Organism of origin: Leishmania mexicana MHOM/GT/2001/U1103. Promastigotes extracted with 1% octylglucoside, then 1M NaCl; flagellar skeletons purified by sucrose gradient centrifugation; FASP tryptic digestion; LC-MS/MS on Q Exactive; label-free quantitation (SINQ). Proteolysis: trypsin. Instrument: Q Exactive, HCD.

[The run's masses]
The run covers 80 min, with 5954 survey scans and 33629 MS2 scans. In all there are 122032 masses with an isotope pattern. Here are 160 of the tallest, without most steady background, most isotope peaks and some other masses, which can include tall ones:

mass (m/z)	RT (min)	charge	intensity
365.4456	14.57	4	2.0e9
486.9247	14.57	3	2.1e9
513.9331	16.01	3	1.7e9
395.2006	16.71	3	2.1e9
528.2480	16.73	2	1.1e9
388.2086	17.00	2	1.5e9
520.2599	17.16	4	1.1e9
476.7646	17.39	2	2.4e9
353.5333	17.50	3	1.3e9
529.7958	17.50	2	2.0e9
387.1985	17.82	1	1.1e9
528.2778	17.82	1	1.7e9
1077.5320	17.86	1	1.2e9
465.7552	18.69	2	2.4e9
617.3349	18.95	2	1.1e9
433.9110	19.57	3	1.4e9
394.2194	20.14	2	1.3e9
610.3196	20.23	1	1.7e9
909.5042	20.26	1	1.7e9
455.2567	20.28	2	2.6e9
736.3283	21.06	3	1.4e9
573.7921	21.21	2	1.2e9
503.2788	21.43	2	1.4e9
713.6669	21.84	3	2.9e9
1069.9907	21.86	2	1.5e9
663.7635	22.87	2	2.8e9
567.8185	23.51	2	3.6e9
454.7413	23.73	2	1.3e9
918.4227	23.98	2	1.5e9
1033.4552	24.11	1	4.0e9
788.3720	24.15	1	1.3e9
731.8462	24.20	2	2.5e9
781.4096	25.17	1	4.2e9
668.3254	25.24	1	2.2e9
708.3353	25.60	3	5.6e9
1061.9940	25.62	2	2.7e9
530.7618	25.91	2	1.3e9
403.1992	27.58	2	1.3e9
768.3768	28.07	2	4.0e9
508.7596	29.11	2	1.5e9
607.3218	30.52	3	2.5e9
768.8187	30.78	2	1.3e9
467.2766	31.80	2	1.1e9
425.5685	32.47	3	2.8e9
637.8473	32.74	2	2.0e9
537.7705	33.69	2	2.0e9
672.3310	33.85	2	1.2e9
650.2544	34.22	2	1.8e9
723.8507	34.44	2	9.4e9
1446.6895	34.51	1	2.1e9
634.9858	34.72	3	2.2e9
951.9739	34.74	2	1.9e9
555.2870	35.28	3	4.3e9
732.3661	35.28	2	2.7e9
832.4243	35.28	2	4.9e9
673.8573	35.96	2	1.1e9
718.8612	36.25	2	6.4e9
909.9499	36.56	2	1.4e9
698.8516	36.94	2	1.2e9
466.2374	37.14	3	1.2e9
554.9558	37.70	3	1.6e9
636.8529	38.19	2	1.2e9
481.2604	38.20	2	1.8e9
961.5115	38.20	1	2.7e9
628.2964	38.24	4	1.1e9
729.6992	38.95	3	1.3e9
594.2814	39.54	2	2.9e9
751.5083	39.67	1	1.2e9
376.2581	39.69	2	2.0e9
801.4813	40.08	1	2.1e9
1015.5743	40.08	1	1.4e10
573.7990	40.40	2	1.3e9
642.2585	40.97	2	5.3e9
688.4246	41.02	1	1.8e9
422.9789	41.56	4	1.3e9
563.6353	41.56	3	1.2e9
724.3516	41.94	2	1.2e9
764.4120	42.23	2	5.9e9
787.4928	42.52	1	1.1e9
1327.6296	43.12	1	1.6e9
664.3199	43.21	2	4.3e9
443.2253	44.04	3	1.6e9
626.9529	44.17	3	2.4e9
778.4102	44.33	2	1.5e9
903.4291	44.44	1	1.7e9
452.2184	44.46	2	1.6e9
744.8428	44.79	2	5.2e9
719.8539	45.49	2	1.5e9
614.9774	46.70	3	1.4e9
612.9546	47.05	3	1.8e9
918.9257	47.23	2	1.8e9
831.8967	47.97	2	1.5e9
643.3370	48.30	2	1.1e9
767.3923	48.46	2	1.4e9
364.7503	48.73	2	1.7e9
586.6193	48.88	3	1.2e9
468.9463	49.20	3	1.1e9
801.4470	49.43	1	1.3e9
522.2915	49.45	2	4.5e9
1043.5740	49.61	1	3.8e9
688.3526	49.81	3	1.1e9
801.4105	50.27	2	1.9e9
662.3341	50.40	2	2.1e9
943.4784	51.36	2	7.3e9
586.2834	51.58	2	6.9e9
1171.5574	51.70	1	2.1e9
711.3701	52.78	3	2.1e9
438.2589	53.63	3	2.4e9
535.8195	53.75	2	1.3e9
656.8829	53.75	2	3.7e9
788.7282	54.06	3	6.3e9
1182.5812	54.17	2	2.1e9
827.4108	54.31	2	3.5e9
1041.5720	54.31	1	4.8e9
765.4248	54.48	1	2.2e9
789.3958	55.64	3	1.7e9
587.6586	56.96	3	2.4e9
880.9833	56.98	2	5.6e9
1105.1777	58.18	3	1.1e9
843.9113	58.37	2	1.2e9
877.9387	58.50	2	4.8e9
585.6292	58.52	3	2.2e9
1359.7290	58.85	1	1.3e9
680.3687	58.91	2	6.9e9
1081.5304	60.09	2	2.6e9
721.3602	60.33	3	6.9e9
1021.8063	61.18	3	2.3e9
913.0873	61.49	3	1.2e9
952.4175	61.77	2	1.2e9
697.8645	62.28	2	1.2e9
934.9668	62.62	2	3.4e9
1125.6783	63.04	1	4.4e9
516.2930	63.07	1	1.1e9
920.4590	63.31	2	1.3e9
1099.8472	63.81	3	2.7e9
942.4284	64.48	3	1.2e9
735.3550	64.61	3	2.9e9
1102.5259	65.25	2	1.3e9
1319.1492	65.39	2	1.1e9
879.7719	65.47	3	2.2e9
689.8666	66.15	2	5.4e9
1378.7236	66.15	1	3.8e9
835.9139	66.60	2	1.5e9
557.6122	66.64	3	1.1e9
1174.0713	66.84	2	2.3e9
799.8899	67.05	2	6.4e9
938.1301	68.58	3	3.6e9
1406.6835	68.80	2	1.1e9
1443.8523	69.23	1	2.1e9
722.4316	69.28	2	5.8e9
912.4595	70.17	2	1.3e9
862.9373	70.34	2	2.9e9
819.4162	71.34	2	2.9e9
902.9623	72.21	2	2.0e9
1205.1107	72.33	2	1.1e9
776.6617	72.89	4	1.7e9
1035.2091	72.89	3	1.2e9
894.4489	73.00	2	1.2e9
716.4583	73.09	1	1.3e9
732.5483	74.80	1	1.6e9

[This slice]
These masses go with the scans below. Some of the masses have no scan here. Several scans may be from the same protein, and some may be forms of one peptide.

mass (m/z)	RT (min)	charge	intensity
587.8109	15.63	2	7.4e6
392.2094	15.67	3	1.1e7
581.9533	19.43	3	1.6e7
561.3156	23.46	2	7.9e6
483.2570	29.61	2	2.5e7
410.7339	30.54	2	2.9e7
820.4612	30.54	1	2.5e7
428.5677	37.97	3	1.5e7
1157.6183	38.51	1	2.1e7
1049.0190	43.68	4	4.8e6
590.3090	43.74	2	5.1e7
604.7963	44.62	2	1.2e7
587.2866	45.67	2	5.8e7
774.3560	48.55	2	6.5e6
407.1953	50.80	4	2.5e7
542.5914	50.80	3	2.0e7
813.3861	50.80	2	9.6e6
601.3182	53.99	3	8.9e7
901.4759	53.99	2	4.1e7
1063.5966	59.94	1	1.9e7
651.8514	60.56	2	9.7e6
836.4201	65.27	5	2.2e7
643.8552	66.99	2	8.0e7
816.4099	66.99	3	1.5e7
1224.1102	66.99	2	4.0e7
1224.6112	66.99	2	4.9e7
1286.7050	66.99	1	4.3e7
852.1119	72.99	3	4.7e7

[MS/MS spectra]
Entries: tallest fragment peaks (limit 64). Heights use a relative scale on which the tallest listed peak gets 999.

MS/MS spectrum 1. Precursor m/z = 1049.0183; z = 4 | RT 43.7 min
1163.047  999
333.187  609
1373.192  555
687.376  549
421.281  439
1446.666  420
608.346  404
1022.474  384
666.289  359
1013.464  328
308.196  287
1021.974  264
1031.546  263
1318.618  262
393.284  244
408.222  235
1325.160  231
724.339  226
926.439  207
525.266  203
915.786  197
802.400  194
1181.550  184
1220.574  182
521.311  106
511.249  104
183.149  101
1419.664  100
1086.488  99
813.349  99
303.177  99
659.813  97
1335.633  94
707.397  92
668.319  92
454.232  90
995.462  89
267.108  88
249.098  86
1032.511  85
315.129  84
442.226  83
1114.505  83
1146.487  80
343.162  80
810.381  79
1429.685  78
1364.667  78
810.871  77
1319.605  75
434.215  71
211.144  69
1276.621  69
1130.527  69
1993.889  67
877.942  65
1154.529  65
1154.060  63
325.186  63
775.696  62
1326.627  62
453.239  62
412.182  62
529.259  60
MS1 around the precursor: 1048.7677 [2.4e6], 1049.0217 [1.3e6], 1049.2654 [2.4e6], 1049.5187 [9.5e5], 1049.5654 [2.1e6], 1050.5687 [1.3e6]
Labelled peaks:
y23++: 1163.05
y3+: 333.19
y27++: 1373.19
PPLL internal: 421.28
b13+: 1446.67
y19++ isotope: 1022.47
y6+: 666.29
b9+: 1013.46
PPL internal: 308.20
y19++: 1021.97
b12+: 1318.62
y21+++: 724.34
b8+: 926.44
y27+++: 915.79
b11+: 1181.55
PL-CO internal: 183.15
b7+: 813.35
b12++: 659.81
b9-H2O+: 995.46
EH internal: 267.11
EH-H2O internal: 249.10
y22++: 1114.51
y10-NH3+: 1146.49
b28++: 1429.69
y27-NH3++: 1364.67
PAHQ internal: 434.22
PL internal: 211.14
y23-NH3++: 1154.53
y23-H2O++: 1154.06
LPGG internal: 325.19
y23+++: 775.70
Potential peptides: {"LTEHTC(cam)ALSPAHQPPLLPGGAPAQQPTSAVPREDMSDASR as its M+2 isotope": "probable, 90%"}

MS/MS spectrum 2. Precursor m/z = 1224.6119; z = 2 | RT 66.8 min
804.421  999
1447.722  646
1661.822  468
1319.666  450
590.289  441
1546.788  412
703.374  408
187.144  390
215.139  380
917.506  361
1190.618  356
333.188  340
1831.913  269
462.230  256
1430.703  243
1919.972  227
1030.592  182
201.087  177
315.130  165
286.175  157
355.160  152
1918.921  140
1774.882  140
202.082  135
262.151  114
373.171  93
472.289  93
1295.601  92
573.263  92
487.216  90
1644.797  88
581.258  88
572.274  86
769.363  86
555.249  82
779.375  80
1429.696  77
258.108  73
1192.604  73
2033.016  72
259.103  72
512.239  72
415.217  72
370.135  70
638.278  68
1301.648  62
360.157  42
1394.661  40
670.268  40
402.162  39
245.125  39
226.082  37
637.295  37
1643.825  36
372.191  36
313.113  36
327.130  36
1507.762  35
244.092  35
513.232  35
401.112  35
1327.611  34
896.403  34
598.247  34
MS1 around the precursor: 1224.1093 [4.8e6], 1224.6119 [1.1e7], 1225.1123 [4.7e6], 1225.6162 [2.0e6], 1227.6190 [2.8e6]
Labelled peaks:
y7+: 804.42
y12+: 1447.72
y14+: 1661.82
y11+: 1319.67
y5+: 590.29
y13+: 1546.79
y6+: 703.37
a2+: 187.14
b2+: 215.14
y8+: 917.51
y10+: 1190.62
y3+: 333.19
y16+: 1831.91
y4+: 462.23
y12-NH3+: 1430.70
y9+: 1030.59
AE internal: 201.09
AEN internal: 315.13
b3+: 286.18
NS internal: 202.08
y2+: 262.15
SGLD internal: 373.17
y5-NH3+: 573.26
y14-NH3+: 1644.80
y5-H2O+: 572.27
QE internal: 258.11
NSG internal: 259.10
b5-NH3+: 512.24
b4+: 415.22
y11-H2O+: 1301.65
AENS internal: 402.16
y2-NH3+: 245.13
EN-H2O internal: 226.08
EN internal: 244.09
Potential peptides: {"TLAENSGLDVQEC(cam)LITLQEASR as its M+1 isotope": "secure, 98%"}

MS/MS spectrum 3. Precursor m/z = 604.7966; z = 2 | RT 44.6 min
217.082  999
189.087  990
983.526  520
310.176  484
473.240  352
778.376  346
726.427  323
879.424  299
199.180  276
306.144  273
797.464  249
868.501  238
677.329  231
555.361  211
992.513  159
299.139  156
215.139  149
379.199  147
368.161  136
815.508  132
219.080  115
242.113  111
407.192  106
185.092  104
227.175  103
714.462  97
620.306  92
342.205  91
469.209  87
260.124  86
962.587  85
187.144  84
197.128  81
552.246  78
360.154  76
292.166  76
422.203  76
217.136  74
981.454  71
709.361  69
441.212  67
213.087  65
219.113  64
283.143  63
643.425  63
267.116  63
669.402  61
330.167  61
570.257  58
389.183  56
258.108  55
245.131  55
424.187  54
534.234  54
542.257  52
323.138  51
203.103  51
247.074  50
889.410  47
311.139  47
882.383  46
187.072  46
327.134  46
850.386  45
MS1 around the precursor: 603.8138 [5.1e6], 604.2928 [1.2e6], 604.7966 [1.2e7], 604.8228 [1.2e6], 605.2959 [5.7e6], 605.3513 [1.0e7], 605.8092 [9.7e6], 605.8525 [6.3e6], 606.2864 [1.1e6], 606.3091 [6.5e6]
Labelled peaks:
b2+: 217.08
a2+: 189.09
y2+: 310.18
y3+: 473.24
y6+: 778.38
y7+: 879.42
TGF internal: 306.14
y5+: 677.33
y8+: 992.51
YY-CO internal: 299.14
LT internal: 215.14
GFY internal: 368.16
TTG-H2O internal: 242.11
TTGF internal: 407.19
TT-H2O internal: 185.09
y4+: 620.31
TGFY internal: 469.21
TTG internal: 260.12
LT-CO internal: 187.14
LT-H2O internal: 197.13
y2-H2O+: 292.17
FY-CO internal: 283.14
b3+: 330.17
TT internal: 203.10
FY internal: 311.14
YY internal: 327.13
Potential peptides: {"SELTTGFYYK": "secure, 99%"}
Likely also present: LLDAAGNPVALR [z=2] - b2+ 227.18, b3+ 342.21, y5+ 555.36, y6+ 669.40, y7+ 726.43, y8+ 797.46, y9+ 868.50, y10+ 983.53

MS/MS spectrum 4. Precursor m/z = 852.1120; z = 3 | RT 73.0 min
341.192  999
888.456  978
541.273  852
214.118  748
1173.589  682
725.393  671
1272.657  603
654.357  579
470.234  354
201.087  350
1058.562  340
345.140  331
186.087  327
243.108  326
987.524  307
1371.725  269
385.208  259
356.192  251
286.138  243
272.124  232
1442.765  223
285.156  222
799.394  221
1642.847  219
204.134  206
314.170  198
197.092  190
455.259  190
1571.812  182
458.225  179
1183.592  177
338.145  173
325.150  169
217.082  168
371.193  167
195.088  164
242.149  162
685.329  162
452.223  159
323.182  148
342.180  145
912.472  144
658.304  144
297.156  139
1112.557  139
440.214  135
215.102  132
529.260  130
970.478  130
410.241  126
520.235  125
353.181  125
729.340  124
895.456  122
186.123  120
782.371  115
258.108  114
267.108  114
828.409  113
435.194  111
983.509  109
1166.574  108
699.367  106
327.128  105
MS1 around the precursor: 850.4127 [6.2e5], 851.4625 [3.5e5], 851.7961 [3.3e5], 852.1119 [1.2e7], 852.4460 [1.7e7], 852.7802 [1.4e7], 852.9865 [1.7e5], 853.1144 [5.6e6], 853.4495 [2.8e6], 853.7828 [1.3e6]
Labelled peaks:
y3+: 341.19
y8+: 888.46
y5+: 541.27
b2+: 214.12
y11+: 1173.59
y7+: 725.39
y12+: 1272.66
y6+: 654.36
y4+: 470.23
AE internal: 201.09
y10+: 1058.56
SEQ internal: 345.14
NA internal: 186.09
NAG internal: 243.11
y9+: 987.52
y13+: 1371.73
LAEA internal: 385.21
NAGL internal: 356.19
VDA internal: 286.14
AEA internal: 272.12
y14+: 1442.77
b3+: 285.16
b8+: 799.39
y16+: 1642.85
y2+: 204.13
LAE internal: 314.17
b2-NH3+: 197.09
b5+: 455.26
y15+: 1571.81
LSEQ internal: 458.23
b12+: 1183.59
AEH internal: 338.15
b4-NH3+: 325.15
SE internal: 217.08
EQL internal: 371.19
HG internal: 195.09
QL internal: 242.15
y4-H2O+: 452.22
y3-H2O+: 323.18
b4+: 342.18
b9+: 912.47
b11+: 1112.56
VD internal: 215.10
EQL-H2O internal: 353.18
b9-NH3+: 895.46
a2+: 186.12
b8-NH3+: 782.37
EQ internal: 258.11
EH internal: 267.11
b10+: 983.51
b12-NH3+: 1166.57
SEQ-H2O internal: 327.13
Potential peptides: {"VNAGLSEQLAEAVVDAVYAIAEHGK": "secure, 99%"}

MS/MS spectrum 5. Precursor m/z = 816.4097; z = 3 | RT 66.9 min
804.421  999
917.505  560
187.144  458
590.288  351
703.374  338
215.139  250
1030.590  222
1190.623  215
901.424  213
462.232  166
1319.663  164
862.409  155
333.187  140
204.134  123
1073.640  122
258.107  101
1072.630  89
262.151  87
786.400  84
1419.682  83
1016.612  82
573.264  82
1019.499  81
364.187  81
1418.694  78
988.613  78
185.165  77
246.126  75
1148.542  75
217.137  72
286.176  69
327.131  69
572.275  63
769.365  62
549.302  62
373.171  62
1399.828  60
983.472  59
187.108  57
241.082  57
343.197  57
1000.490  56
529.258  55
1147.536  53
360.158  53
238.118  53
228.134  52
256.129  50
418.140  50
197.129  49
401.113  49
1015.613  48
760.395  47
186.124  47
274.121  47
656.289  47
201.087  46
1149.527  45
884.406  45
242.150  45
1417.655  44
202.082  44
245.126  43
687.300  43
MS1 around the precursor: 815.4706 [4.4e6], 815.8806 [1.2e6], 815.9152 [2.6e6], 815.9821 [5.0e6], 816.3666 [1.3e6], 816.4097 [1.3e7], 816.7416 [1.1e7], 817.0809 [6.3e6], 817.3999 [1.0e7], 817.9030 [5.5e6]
Labelled peaks:
y7+: 804.42
y8+: 917.51
a2+: 187.14
y5+: 590.29
y6+: 703.37
b2+: 215.14
y9+: 1030.59
y10+: 1190.62
b9+: 901.42
y4+: 462.23
y11+: 1319.66
y3+: 333.19
QE internal: 258.11
y2+: 262.15
b8+: 786.40
y5-NH3+: 573.26
C(cam)L-CO internal: 246.13
b3+: 286.18
y5-H2O+: 572.28
b8-NH3+: 769.37
SGLD internal: 373.17
b10-NH3+: 983.47
TLQ internal: 343.20
b10+: 1000.49
b5+: 529.26
VQ internal: 228.13
QEC(cam) internal: 418.14
b2-H2O+: 197.13
C(cam)L internal: 274.12
b7-NH3+: 656.29
AE internal: 201.09
b9-NH3+: 884.41
LQ internal: 242.15
NS internal: 202.08
y2-NH3+: 245.13
Potential peptides: {"TLAENSGLDVQEC(cam)LITLQEASR": "secure, 99%"}

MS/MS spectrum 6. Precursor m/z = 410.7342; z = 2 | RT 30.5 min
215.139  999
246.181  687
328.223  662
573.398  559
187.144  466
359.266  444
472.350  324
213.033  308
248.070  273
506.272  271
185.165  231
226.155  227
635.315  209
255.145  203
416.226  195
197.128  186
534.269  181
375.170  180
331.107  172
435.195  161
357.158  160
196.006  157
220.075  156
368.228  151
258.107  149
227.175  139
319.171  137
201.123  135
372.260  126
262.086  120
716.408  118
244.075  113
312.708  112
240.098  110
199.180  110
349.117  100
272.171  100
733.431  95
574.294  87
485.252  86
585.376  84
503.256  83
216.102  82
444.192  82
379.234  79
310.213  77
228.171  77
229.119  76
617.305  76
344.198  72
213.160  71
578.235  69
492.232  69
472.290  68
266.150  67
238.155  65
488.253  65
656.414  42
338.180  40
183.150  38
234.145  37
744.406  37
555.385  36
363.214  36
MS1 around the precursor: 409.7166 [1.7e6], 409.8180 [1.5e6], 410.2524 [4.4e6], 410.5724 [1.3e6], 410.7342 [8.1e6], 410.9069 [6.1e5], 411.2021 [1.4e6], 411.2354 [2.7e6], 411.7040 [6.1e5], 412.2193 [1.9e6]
Labelled peaks:
y2+: 246.18
TLL internal: 328.22
y5+: 573.40
y3+: 359.27
y4+: 472.35
b2+: 248.07
C(cam)TL internal: 375.17
b3-H2O+: 331.11
C(cam)TL-H2O internal: 357.16
a2+: 220.08
y6-NH3+: 716.41
b3+: 349.12
y6+: 733.43
b4-H2O+: 444.19
TLL-H2O internal: 310.21
y2-H2O+: 228.17
C(cam)TLL internal: 488.25
y5-H2O+: 555.39
Potential peptides: {"SC(cam)TLLVK": "secure, 99%"}

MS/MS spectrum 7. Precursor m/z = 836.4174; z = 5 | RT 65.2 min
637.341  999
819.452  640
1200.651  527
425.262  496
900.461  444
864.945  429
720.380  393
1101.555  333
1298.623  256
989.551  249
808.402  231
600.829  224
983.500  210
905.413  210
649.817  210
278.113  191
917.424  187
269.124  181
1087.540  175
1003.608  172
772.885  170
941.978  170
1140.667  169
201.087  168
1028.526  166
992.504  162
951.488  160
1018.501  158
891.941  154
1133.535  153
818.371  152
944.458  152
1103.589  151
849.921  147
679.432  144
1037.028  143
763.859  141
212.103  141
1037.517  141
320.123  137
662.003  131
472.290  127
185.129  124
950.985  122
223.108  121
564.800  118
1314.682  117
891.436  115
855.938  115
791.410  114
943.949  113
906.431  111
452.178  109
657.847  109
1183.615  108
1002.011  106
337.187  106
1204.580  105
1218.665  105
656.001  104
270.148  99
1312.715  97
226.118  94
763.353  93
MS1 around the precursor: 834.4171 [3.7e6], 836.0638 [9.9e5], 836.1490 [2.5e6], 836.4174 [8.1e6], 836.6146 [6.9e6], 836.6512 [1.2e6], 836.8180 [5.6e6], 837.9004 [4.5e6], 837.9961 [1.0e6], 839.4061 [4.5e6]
Labelled peaks:
y10+: 1298.62
b10+: 983.50
y15-NH3++: 905.41
y10++: 649.82
y7+: 917.42
b31+++: 1087.54
y6+: 818.37
b12+: 1183.62
Potential peptides: {"VNAGLSEQLAEAVVDAVYAIAEHGKEVDLHMVEVM(ox)HMR as its M+1 isotope": "outside chance, 25%", "VNAGLSEQLAEAVVDAVYAIAEHGKEVDLHMVEVMHM(ox)R as its M+1 isotope": "outside chance, 20%", "another sequence or form": "uncertain, 55%"}

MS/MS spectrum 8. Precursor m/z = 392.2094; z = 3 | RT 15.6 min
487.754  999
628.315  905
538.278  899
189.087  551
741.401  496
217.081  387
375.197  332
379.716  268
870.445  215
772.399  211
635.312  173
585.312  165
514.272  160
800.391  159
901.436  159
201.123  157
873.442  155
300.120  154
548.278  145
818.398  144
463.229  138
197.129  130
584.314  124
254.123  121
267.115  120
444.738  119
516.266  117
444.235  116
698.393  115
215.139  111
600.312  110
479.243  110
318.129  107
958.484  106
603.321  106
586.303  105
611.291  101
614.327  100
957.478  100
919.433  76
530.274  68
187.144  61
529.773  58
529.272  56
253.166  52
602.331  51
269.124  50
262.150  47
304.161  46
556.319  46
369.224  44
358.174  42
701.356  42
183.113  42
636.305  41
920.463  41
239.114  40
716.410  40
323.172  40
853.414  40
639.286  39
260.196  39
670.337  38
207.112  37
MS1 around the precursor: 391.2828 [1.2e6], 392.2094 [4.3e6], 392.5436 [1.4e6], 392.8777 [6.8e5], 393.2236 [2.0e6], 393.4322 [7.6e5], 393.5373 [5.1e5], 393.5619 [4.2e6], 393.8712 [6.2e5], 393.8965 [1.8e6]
Labelled peaks:
y8++: 487.75
y5-NH3+: 628.32
y9++: 538.28
TS internal: 189.09
y6-NH3+: 741.40
SE internal: 217.08
y3+: 375.20
y6++: 379.72
y7-NH3+: 870.45
y4-NH3+: 514.27
b2+: 201.12
TSE-H2O internal: 300.12
y7++ isotope: 444.74
y7++: 444.24
y8-NH3++: 479.24
TSE internal: 318.13
y8-NH3+ isotope: 958.48
y8-NH3+: 957.48
y9-H2O++ 2nd isotope: 530.27
y9-H2O++ isotope: 529.77
y9-H2O++: 529.27
y2+: 304.16
y3-NH3+: 358.17
b2-H2O+: 183.11
y5++: 323.17
Potential peptides: {"VTSEINRAER": "secure, 99%"}

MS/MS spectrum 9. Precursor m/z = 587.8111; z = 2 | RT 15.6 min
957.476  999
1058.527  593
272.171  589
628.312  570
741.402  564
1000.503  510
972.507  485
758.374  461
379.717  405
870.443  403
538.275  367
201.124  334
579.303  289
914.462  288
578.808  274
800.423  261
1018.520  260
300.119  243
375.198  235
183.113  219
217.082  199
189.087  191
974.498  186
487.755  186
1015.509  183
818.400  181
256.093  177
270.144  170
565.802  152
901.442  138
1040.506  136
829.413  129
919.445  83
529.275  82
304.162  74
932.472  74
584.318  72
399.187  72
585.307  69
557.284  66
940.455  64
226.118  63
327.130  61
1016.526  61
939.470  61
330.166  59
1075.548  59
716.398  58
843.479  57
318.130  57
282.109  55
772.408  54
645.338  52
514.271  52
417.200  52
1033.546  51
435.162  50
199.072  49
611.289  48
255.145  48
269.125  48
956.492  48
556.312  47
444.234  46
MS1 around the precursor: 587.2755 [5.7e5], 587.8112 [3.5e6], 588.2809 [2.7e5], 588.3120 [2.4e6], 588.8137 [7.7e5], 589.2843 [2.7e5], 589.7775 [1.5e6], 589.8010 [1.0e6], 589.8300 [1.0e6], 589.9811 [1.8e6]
The same neutral mass as scan 8, in a different charge state and at about the same time. The peaks in common include that scan's b2+, y2+, y3+, y6++, y7++, y8++ and y9++.
Labelled peaks:
y8-NH3+: 957.48
y9-NH3+: 1058.53
y5-NH3+: 628.31
y6-NH3+: 741.40
b9+: 1000.50
a9+: 972.51
y6++: 379.72
y7-NH3+: 870.44
y9++: 538.28
b2+: 201.12
precursor-NH3++: 579.30
precursor-H2O++: 578.81
b7+: 800.42
TSE-H2O internal: 300.12
y3+: 375.20
b2-H2O+: 183.11
SE internal: 217.08
TS internal: 189.09
y8+: 974.50
y8++: 487.76
b3-H2O+: 270.14
y9-H2O++: 529.28
y2+: 304.16
b4-H2O+: 399.19
SEI internal: 330.17
y9+: 1075.55
TSE internal: 318.13
y5+: 645.34
y4-NH3+: 514.27
b4+: 417.20
SE-H2O internal: 199.07
y8-H2O+: 956.49
y7++: 444.23
Potential peptides: {"VTSEINRAER": "secure, 99%"}

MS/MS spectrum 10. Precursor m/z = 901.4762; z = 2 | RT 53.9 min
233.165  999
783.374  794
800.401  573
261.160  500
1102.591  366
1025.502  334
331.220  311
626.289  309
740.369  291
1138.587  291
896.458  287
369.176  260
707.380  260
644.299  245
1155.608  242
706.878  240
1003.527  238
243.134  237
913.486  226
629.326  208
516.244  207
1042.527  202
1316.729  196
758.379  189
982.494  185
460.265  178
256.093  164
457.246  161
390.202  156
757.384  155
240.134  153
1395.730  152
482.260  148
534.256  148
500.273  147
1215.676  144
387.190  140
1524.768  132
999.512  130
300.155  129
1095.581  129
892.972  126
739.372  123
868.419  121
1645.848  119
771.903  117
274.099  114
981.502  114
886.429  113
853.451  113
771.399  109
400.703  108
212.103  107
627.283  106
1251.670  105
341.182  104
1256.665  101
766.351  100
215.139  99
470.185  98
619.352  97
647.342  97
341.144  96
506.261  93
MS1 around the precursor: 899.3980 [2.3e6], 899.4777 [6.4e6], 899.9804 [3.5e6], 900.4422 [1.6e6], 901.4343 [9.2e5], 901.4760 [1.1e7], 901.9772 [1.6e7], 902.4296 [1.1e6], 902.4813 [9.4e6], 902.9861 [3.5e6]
Labelled peaks:
a2+: 233.17
y6-NH3+: 783.37
y6+: 800.40
b2+: 261.16
y8-NH3+: 1025.50
y2+: 331.22
PNEER internal: 626.29
y9-NH3+: 1138.59
y7-NH3+: 896.46
y12++ isotope: 707.38
y9+: 1155.61
y12++: 706.88
LE internal: 243.13
y7+: 913.49
b6-H2O+: 629.33
b5-H2O+: 516.24
y8+: 1042.53
y3+: 460.27
y7++: 457.25
b3+: 390.20
y12-NH3+: 1395.73
b5+: 534.26
LEGS internal: 387.19
y13-NH3+: 1524.77
LEG internal: 300.16
y13++ isotope: 771.90
y13++: 771.40
PN internal: 212.10
y10-NH3+: 1251.67
LE-CO internal: 215.14
PNEE internal: 470.19
b6+: 647.34
PNE internal: 341.14
a5+: 506.26
Potential peptides: {"FLEGSIIEIPNEERR": "secure, 99%"}

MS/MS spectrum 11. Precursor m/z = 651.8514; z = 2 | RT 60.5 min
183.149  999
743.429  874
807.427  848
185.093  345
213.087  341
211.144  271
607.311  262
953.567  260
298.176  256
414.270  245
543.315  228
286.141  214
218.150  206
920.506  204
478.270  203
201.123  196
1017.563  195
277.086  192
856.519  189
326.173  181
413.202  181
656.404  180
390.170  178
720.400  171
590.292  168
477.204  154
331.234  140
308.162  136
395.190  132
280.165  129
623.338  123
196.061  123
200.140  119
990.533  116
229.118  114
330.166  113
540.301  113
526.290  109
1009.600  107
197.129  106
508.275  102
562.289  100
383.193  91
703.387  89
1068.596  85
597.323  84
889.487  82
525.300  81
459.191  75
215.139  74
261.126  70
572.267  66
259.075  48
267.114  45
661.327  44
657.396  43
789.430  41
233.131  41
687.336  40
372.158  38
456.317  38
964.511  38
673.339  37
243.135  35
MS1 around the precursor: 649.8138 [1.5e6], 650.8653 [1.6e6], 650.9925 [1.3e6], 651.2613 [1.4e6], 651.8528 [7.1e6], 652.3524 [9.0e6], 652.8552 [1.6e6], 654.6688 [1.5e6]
Labelled peaks:
y7-CH4SO+: 743.43
y7+: 807.43
y5+: 607.31
y9-CH4SO+: 953.57
PIS internal: 298.18
y4-CH4SO+: 414.27
y5-CH4SO+: 543.32
b3+: 286.14
y2+: 218.15
y8+: 920.51
y4+: 478.27
y2-NH3+: 201.12
y9+: 1017.56
y8-CH4SO+: 856.52
IDP internal: 326.17
DPIS internal: 413.20
LEM(ox) internal: 390.17
y6+: 720.40
y5-NH3+: 590.29
SLEM(ox) internal: 477.20
y3+: 331.23
PIS-H2O internal: 280.17
y11++: 623.34
y2-H2O+: 200.14
SLE internal: 330.17
PISLE internal: 540.30
b4+: 383.19
y10-CH4SO+: 1068.60
PISLEM(ox) internal: 687.34
LEM(ox)-H2O internal: 372.16
Potential peptides: {"GIDPISLEM(ox)LAK": "secure, 99%"}

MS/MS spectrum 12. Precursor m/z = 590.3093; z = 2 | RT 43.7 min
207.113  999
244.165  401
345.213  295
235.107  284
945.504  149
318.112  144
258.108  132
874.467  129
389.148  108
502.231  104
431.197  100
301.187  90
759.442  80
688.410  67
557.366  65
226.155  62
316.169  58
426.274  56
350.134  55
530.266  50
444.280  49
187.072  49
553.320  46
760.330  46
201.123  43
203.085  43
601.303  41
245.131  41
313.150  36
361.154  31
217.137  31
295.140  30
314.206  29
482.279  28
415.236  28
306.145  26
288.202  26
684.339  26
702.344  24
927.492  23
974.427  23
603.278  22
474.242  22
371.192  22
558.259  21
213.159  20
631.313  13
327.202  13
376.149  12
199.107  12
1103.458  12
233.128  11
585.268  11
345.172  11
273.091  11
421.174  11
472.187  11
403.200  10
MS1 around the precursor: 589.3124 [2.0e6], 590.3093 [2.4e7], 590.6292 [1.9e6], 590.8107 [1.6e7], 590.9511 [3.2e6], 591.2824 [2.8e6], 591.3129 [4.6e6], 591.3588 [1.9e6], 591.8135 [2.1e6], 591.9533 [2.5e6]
Labelled peaks:
a2+: 207.11
y2+: 244.17
y3+: 345.21
b2+: 235.11
y9+: 945.50
DAM internal: 318.11
ADA internal: 258.11
y8+: 874.47
ADAM internal: 389.15
DAML internal: 431.20
y7+: 759.44
y6+: 688.41
y5+: 557.37
y2-H2O+: 226.16
AML internal: 316.17
y4-H2O+: 426.27
YAD internal: 350.13
y4+: 444.28
AD internal: 187.07
VT internal: 201.12
AM internal: 203.09
ML internal: 245.13
ML-CO internal: 217.14
LVT internal: 314.21
AMLV internal: 415.24
b3+: 306.15
y9-H2O+: 927.49
LV internal: 213.16
y3-H2O+: 327.20
TP internal: 199.11
b4+: 421.17
Potential peptides: {"AYADAMLVTPK": "secure, 99%"}

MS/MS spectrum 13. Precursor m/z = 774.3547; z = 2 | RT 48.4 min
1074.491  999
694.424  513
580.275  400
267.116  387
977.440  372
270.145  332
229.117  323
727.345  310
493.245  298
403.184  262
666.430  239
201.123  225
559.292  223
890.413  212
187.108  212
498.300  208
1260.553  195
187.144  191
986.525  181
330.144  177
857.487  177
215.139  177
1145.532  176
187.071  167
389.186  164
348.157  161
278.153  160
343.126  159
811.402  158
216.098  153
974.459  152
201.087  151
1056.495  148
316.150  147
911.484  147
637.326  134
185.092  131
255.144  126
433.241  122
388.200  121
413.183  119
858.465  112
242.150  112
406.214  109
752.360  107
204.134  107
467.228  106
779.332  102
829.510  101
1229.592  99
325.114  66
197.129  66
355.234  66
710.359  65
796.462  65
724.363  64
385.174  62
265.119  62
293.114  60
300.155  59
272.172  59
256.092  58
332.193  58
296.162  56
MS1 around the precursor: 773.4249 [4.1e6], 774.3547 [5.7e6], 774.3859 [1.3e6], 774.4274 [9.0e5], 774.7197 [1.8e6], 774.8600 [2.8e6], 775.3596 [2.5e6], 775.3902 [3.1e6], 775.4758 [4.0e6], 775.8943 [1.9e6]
Labelled peaks:
y9+: 1074.49
y5+: 580.28
y8+: 977.44
b3-H2O+: 270.15
y6+: 727.35
y4+: 493.25
b4+: 403.18
y7+: 890.41
y11+: 1260.55
PSY-H2O internal: 330.14
y10+: 1145.53
y3-NH3+: 389.19
PSY internal: 348.16
y2+: 278.15
y9-H2O+: 1056.50
SLD internal: 316.15
y3-H2O+: 388.20
y3+: 406.21
b4-H2O+: 385.17
LDA internal: 300.16
Potential peptides: {"SSLDAPSYFSSQMK": "secure, 99%"}

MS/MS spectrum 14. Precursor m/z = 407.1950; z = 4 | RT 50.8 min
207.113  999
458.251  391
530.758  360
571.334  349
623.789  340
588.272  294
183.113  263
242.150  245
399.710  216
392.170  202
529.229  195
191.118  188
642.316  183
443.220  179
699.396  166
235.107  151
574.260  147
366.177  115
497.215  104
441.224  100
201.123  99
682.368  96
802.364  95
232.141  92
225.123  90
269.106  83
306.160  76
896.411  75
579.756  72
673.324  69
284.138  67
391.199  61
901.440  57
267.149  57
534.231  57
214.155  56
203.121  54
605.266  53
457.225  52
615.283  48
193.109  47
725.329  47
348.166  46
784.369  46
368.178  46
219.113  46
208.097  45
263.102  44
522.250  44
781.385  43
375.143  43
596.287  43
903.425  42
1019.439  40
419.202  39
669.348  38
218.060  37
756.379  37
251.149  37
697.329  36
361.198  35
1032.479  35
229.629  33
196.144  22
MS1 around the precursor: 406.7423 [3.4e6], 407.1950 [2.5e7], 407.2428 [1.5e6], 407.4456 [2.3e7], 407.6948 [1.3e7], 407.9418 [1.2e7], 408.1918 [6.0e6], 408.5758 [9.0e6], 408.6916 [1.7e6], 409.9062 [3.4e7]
Labelled peaks:
y3+: 443.22
y4+: 574.26
a2+: 201.12
y6+: 802.36
y2+: 306.16
y5+: 673.32
y7+: 901.44
b4+: 457.23
b6+: 725.33
y6-H2O+: 784.37
y8+: 1032.48
Potential peptides: {"EVDLHMVEVMHMR": "probable, 90%"}

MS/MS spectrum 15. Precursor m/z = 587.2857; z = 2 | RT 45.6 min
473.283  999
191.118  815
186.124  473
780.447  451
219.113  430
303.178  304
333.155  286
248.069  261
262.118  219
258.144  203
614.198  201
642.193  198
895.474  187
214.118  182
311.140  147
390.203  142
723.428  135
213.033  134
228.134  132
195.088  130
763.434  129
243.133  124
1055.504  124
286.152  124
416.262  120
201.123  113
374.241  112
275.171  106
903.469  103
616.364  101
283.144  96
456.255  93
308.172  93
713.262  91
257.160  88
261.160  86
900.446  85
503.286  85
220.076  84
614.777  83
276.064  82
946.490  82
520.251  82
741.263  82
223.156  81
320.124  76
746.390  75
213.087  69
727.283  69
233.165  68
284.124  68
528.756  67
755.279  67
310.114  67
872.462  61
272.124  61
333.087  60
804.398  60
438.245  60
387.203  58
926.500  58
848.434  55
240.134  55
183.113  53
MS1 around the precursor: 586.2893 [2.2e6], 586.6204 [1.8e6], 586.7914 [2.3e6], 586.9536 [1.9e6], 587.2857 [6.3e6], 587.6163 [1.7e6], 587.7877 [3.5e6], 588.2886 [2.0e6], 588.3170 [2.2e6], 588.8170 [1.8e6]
Labelled peaks:
b2+: 248.07
y2-NH3+: 258.14
y6+: 763.43
y3+: 374.24
y2+: 275.17
y5+: 616.36
y2-H2O+: 257.16
y4+: 503.29
a2+: 220.08
y7+: 926.50
Potential peptides: {"SC(cam)YFLEVQK": "probable, 90%"}
Likely also present: AFNVVGDC(cam)DGHIGIGAR [z=3] - b2+ 219.11, y3+ 303.18, b3+ 333.16, y4+ 416.26, y5+ 473.28, y7+ 723.43, y8+ 780.45, y9+ 895.47, y10+ 1055.50

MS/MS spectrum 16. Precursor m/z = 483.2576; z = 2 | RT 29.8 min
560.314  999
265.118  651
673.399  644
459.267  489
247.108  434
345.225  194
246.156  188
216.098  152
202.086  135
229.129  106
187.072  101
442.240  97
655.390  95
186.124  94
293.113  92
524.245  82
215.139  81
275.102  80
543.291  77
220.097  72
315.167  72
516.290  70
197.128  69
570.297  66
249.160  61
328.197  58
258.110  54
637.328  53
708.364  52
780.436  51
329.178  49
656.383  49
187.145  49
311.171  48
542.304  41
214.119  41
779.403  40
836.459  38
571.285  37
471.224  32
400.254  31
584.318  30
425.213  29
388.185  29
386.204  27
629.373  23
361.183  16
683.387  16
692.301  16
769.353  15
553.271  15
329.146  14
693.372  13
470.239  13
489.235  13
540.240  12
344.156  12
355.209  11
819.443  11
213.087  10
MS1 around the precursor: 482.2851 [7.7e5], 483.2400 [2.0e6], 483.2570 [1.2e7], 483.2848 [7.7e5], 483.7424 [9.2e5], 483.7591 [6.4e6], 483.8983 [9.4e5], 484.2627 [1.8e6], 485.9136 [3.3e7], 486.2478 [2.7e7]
Labelled peaks:
y5+: 560.31
a2+: 265.12
y6+: 673.40
y4+: 459.27
y3+: 345.23
y2+: 246.16
TN internal: 216.10
y2-NH3+: 229.13
y4-NH3+: 442.24
y6-H2O+: 655.39
NV-CO internal: 186.12
b2+: 293.11
LT internal: 215.14
b2-H2O+: 275.10
y5-NH3+: 543.29
TNV internal: 315.17
LT-H2O internal: 197.13
y3-NH3+: 328.20
LT-CO internal: 187.15
y5-H2O+: 542.30
NV internal: 214.12
y7+: 836.46
b3-H2O+: 388.19
TNVA internal: 386.20
b4-H2O+: 489.24
y7-NH3+: 819.44
Potential peptides: {"EYLTNVAR": "secure, 99%"}
Likely also present: DAAALYADR [z=2] - b2+ 187.07, b3+ 258.11, b4+ 329.15, y3+ 361.18, y4+ 524.25, y5+ 637.33, y6+ 708.36, y7+ 779.40

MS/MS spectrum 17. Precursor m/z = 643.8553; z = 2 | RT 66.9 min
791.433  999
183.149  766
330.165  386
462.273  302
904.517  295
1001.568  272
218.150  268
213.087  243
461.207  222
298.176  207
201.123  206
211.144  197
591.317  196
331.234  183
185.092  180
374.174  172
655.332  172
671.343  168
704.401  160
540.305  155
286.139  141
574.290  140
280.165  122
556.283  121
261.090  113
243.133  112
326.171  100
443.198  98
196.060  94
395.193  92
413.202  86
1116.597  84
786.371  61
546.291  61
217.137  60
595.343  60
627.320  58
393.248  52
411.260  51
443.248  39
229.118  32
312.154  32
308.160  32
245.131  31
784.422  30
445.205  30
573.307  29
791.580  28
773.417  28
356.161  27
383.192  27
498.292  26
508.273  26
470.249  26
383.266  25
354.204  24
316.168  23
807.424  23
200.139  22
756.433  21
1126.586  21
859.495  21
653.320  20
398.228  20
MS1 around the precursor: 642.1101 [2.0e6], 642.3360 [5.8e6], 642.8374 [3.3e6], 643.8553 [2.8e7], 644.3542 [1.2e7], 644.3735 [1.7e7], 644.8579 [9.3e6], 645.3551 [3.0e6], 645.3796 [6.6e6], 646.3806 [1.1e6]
Against scan 11, the neutral mass is about 15.99 Da lighter. Shared peaks include that scan's b3+, b4+, y2+ and y3+. Shifted by that mass: that scan's y4+ to 462.27, y5+ to 591.32, y6+ to 704.40, y7+ to 791.43, y8+ to 904.52.
Labelled peaks:
y7+: 791.43
PI-CO internal: 183.15
SLE internal: 330.17
y4+: 462.27
y8+: 904.52
y9+: 1001.57
y2+: 218.15
DP internal: 213.09
SLEM internal: 461.21
PIS internal: 298.18
y2-NH3+: 201.12
PI internal: 211.14
y5+: 591.32
y3+: 331.23
DP-CO internal: 185.09
LEM internal: 374.17
PISLEM internal: 671.34
y6+: 704.40
PISLE internal: 540.31
b3+: 286.14
y5-NH3+: 574.29
PIS-H2O internal: 280.17
EM internal: 261.09
LE internal: 243.13
IDP internal: 326.17
DPIS internal: 413.20
y10+: 1116.60
ML-CO internal: 217.14
PISL internal: 411.26
ISLE internal: 443.25
ID internal: 229.12
SLE-H2O internal: 312.15
ML internal: 245.13
y5-H2O+: 573.31
y7-H2O+: 773.42
LEM-H2O internal: 356.16
b4+: 383.19
MLA internal: 316.17
b8-H2O+: 807.42
y2-H2O+: 200.14
Potential peptides: {"GIDPISLEMLAK": "secure, 99%"}

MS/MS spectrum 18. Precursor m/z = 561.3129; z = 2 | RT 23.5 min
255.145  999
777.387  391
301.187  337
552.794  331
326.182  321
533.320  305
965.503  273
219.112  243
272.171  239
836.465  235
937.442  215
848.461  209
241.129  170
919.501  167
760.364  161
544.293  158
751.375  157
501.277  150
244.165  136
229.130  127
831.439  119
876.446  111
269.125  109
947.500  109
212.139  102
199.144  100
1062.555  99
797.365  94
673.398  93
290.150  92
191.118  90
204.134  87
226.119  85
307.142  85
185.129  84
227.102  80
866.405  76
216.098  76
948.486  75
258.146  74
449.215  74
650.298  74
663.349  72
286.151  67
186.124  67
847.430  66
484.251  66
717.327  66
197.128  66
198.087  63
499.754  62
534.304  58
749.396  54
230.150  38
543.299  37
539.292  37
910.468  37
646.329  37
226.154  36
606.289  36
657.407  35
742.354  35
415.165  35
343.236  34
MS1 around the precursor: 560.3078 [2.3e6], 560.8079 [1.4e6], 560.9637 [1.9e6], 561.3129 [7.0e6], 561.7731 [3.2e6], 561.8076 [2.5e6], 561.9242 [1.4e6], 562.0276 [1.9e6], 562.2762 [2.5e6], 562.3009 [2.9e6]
Compared with scan 16, the neutral mass is about 156.11 Da heavier. Recurring here: that scan's y6+ and y7+. Moved by the same mass: that scan's b2+ to 449.22 (b3+ here).
Labelled peaks:
b6+: 777.39
precursor-NH3++: 552.79
y8+: 965.50
y7+: 836.47
a7+: 848.46
a8+: 919.50
b6-NH3+: 760.36
b4-H2O+: 544.29
y2-NH3+: 229.13
b7+: 876.45
b2-NH3+: 269.13
b8+: 947.50
y6+: 673.40
y8-NH3+: 948.49
b3+: 449.22
b5+: 663.35
b2+: 286.15
a6+: 749.40
b5-NH3+: 646.33
Potential peptides: {"REYLTNVAR": "probable, 90%"}

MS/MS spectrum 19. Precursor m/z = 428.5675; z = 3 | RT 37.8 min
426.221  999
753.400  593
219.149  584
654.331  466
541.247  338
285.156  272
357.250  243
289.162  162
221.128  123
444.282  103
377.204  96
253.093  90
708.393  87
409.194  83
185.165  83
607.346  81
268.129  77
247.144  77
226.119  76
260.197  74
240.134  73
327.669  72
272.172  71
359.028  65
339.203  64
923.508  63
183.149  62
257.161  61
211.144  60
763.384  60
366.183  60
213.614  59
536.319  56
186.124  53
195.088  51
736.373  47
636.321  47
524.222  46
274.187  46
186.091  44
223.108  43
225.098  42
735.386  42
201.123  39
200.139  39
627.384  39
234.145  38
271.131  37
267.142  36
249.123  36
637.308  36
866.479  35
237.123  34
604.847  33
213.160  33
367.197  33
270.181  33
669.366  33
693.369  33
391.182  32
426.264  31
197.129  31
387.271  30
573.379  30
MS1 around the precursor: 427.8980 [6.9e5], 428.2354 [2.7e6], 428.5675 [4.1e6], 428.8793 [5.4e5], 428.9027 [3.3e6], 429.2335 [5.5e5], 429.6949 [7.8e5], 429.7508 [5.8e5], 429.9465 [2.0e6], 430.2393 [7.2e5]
Labelled peaks:
y4+: 426.22
y7+: 753.40
a2+: 219.15
y6+: 654.33
y5+: 541.25
NGI internal: 285.16
y3+: 289.16
y7++: 377.20
DH internal: 253.09
y4-NH3+: 409.19
IV-CO internal: 185.17
b2+: 247.14
y6++: 327.67
y9+: 923.51
y4++: 213.61
HG internal: 195.09
y7-NH3+: 736.37
y6-H2O+: 636.32
y5-NH3+: 524.22
DH-CO internal: 225.10
y7-H2O+: 735.39
y5++: 271.13
y6-NH3+: 637.31
y8+: 866.48
IV internal: 213.16
GIV internal: 270.18
Potential peptides: {"FVNGIVLDHGGR": "secure, 99%"}

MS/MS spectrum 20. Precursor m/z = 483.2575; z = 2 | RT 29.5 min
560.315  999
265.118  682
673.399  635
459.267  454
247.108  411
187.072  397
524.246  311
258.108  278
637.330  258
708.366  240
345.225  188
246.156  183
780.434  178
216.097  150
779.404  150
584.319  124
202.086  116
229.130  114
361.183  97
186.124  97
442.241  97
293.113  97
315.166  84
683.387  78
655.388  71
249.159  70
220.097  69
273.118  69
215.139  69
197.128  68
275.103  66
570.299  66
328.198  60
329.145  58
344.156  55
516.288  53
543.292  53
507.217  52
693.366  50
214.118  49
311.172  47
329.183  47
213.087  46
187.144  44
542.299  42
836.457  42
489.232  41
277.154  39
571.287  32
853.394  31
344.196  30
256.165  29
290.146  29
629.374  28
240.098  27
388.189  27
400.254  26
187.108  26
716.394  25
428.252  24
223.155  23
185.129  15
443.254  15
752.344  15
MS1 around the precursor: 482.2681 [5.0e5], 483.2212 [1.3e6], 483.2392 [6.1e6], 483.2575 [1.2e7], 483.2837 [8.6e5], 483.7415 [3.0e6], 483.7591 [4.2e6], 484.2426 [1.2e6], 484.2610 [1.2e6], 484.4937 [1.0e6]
Same precursor as scan 16 and at about the same time. Shared peaks include scan 16's b2+, y2+, y3+, y4+, y5+, y6+ and y7+.
Labelled peaks:
y5+: 560.32
a2+: 265.12
y6+: 673.40
y4+: 459.27
y3+: 345.23
y2+: 246.16
TN internal: 216.10
y2-NH3+: 229.13
NV-CO internal: 186.12
y4-NH3+: 442.24
b2+: 293.11
TNV internal: 315.17
y6-H2O+: 655.39
YL-CO internal: 249.16
LT internal: 215.14
LT-H2O internal: 197.13
b2-H2O+: 275.10
y3-NH3+: 328.20
y5-NH3+: 543.29
NV internal: 214.12
LTN-H2O internal: 311.17
LTN internal: 329.18
LT-CO internal: 187.14
y5-H2O+: 542.30
y7+: 836.46
b4-H2O+: 489.23
YL internal: 277.15
b3-H2O+: 388.19
LTNV internal: 428.25
Potential peptides: {"EYLTNVAR": "secure, 99%"}
Likely also present: DAAALYADR [z=2] - b2+ 187.07, b3+ 258.11, y2+ 290.15, b4+ 329.15, y3+ 361.18, y4+ 524.25, y5+ 637.33, y6+ 708.37, y7+ 779.40

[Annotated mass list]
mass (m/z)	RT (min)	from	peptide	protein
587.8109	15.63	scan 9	VTSEINRAER	Uncharacterized protein (E9AM31)
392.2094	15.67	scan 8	VTSEINRAER	Uncharacterized protein (E9AM31)
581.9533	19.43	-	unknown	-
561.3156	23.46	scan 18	REYLTNVAR	Chaperonin TCP20 (E9APJ0)
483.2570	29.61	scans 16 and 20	EYLTNVAR	Chaperonin TCP20 (E9APJ0)
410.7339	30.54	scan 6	SC(cam)TLLVK	Chaperonin TCP20 (E9APJ0)
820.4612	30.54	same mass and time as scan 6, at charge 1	SC(cam)TLLVK	Chaperonin TCP20 (E9APJ0)
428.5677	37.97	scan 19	FVNGIVLDHGGR	Chaperonin TCP20 (E9APJ0)
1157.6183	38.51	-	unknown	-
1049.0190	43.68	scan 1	LTEHTC(cam)ALSPAHQPPLLPGGAPAQQPTSAVPREDMSDASR as its M+2 isotope	Uncharacterized protein (E9AM31)
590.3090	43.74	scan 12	AYADAMLVTPK	Chaperonin TCP20 (E9APJ0)
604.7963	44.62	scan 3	SELTTGFYYK	Chaperonin TCP20 (E9APJ0)
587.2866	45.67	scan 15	SC(cam)YFLEVQK	Uncharacterized protein (E9AM31)
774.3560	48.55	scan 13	SSLDAPSYFSSQMK	Uncharacterized protein (E9AM31)
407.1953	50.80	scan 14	EVDLHMVEVMHMR	Chaperonin TCP20 (E9APJ0)
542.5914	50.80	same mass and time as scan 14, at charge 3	EVDLHMVEVMHMR	Chaperonin TCP20 (E9APJ0)
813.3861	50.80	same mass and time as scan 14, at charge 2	EVDLHMVEVMHMR	Chaperonin TCP20 (E9APJ0)
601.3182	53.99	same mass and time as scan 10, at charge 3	FLEGSIIEIPNEERR	Chaperonin TCP20 (E9APJ0)
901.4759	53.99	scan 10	FLEGSIIEIPNEERR	Chaperonin TCP20 (E9APJ0)
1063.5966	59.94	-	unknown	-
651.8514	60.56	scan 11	GIDPISLEM(ox)LAK	Chaperonin TCP20 (E9APJ0)
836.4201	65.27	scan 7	VNAGLSEQLAEAVVDAVYAIAEHGKEVDLHMVEVM(ox)HMR as its M+1 isotope (only a guess)	Chaperonin TCP20 (E9APJ0), if the peptide is right
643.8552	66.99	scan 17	GIDPISLEMLAK	Chaperonin TCP20 (E9APJ0)
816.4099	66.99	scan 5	TLAENSGLDVQEC(cam)LITLQEASR	Chaperonin TCP20 (E9APJ0)
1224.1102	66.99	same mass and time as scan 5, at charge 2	TLAENSGLDVQEC(cam)LITLQEASR	Chaperonin TCP20 (E9APJ0)
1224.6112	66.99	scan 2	TLAENSGLDVQEC(cam)LITLQEASR as its M+1 isotope	Chaperonin TCP20 (E9APJ0)
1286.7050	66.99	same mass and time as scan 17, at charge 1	GIDPISLEMLAK	Chaperonin TCP20 (E9APJ0)
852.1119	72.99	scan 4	VNAGLSEQLAEAVVDAVYAIAEHGK	Chaperonin TCP20 (E9APJ0)

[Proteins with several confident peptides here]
- Scans 1, 8, 9, 13 and 15: 4 peptides of Uncharacterized protein (LMXM_08_29_0480, E9AM31). These scans cover residues 30-92 and 226-235 of its 249 residues.
- Scans 2, 3, 4, 5, 6, 10, 11, 12, 14, 16, 17, 18, 19 and 20: 11 peptides of Chaperonin TCP20 (LMXM_13_1660, E9APJ0). These scans cover residues 133-155, 162-199, 208-219, 244-253, 299-310, 374-380 and 442-474 of its 538 residues. Scan 7 may belong here too.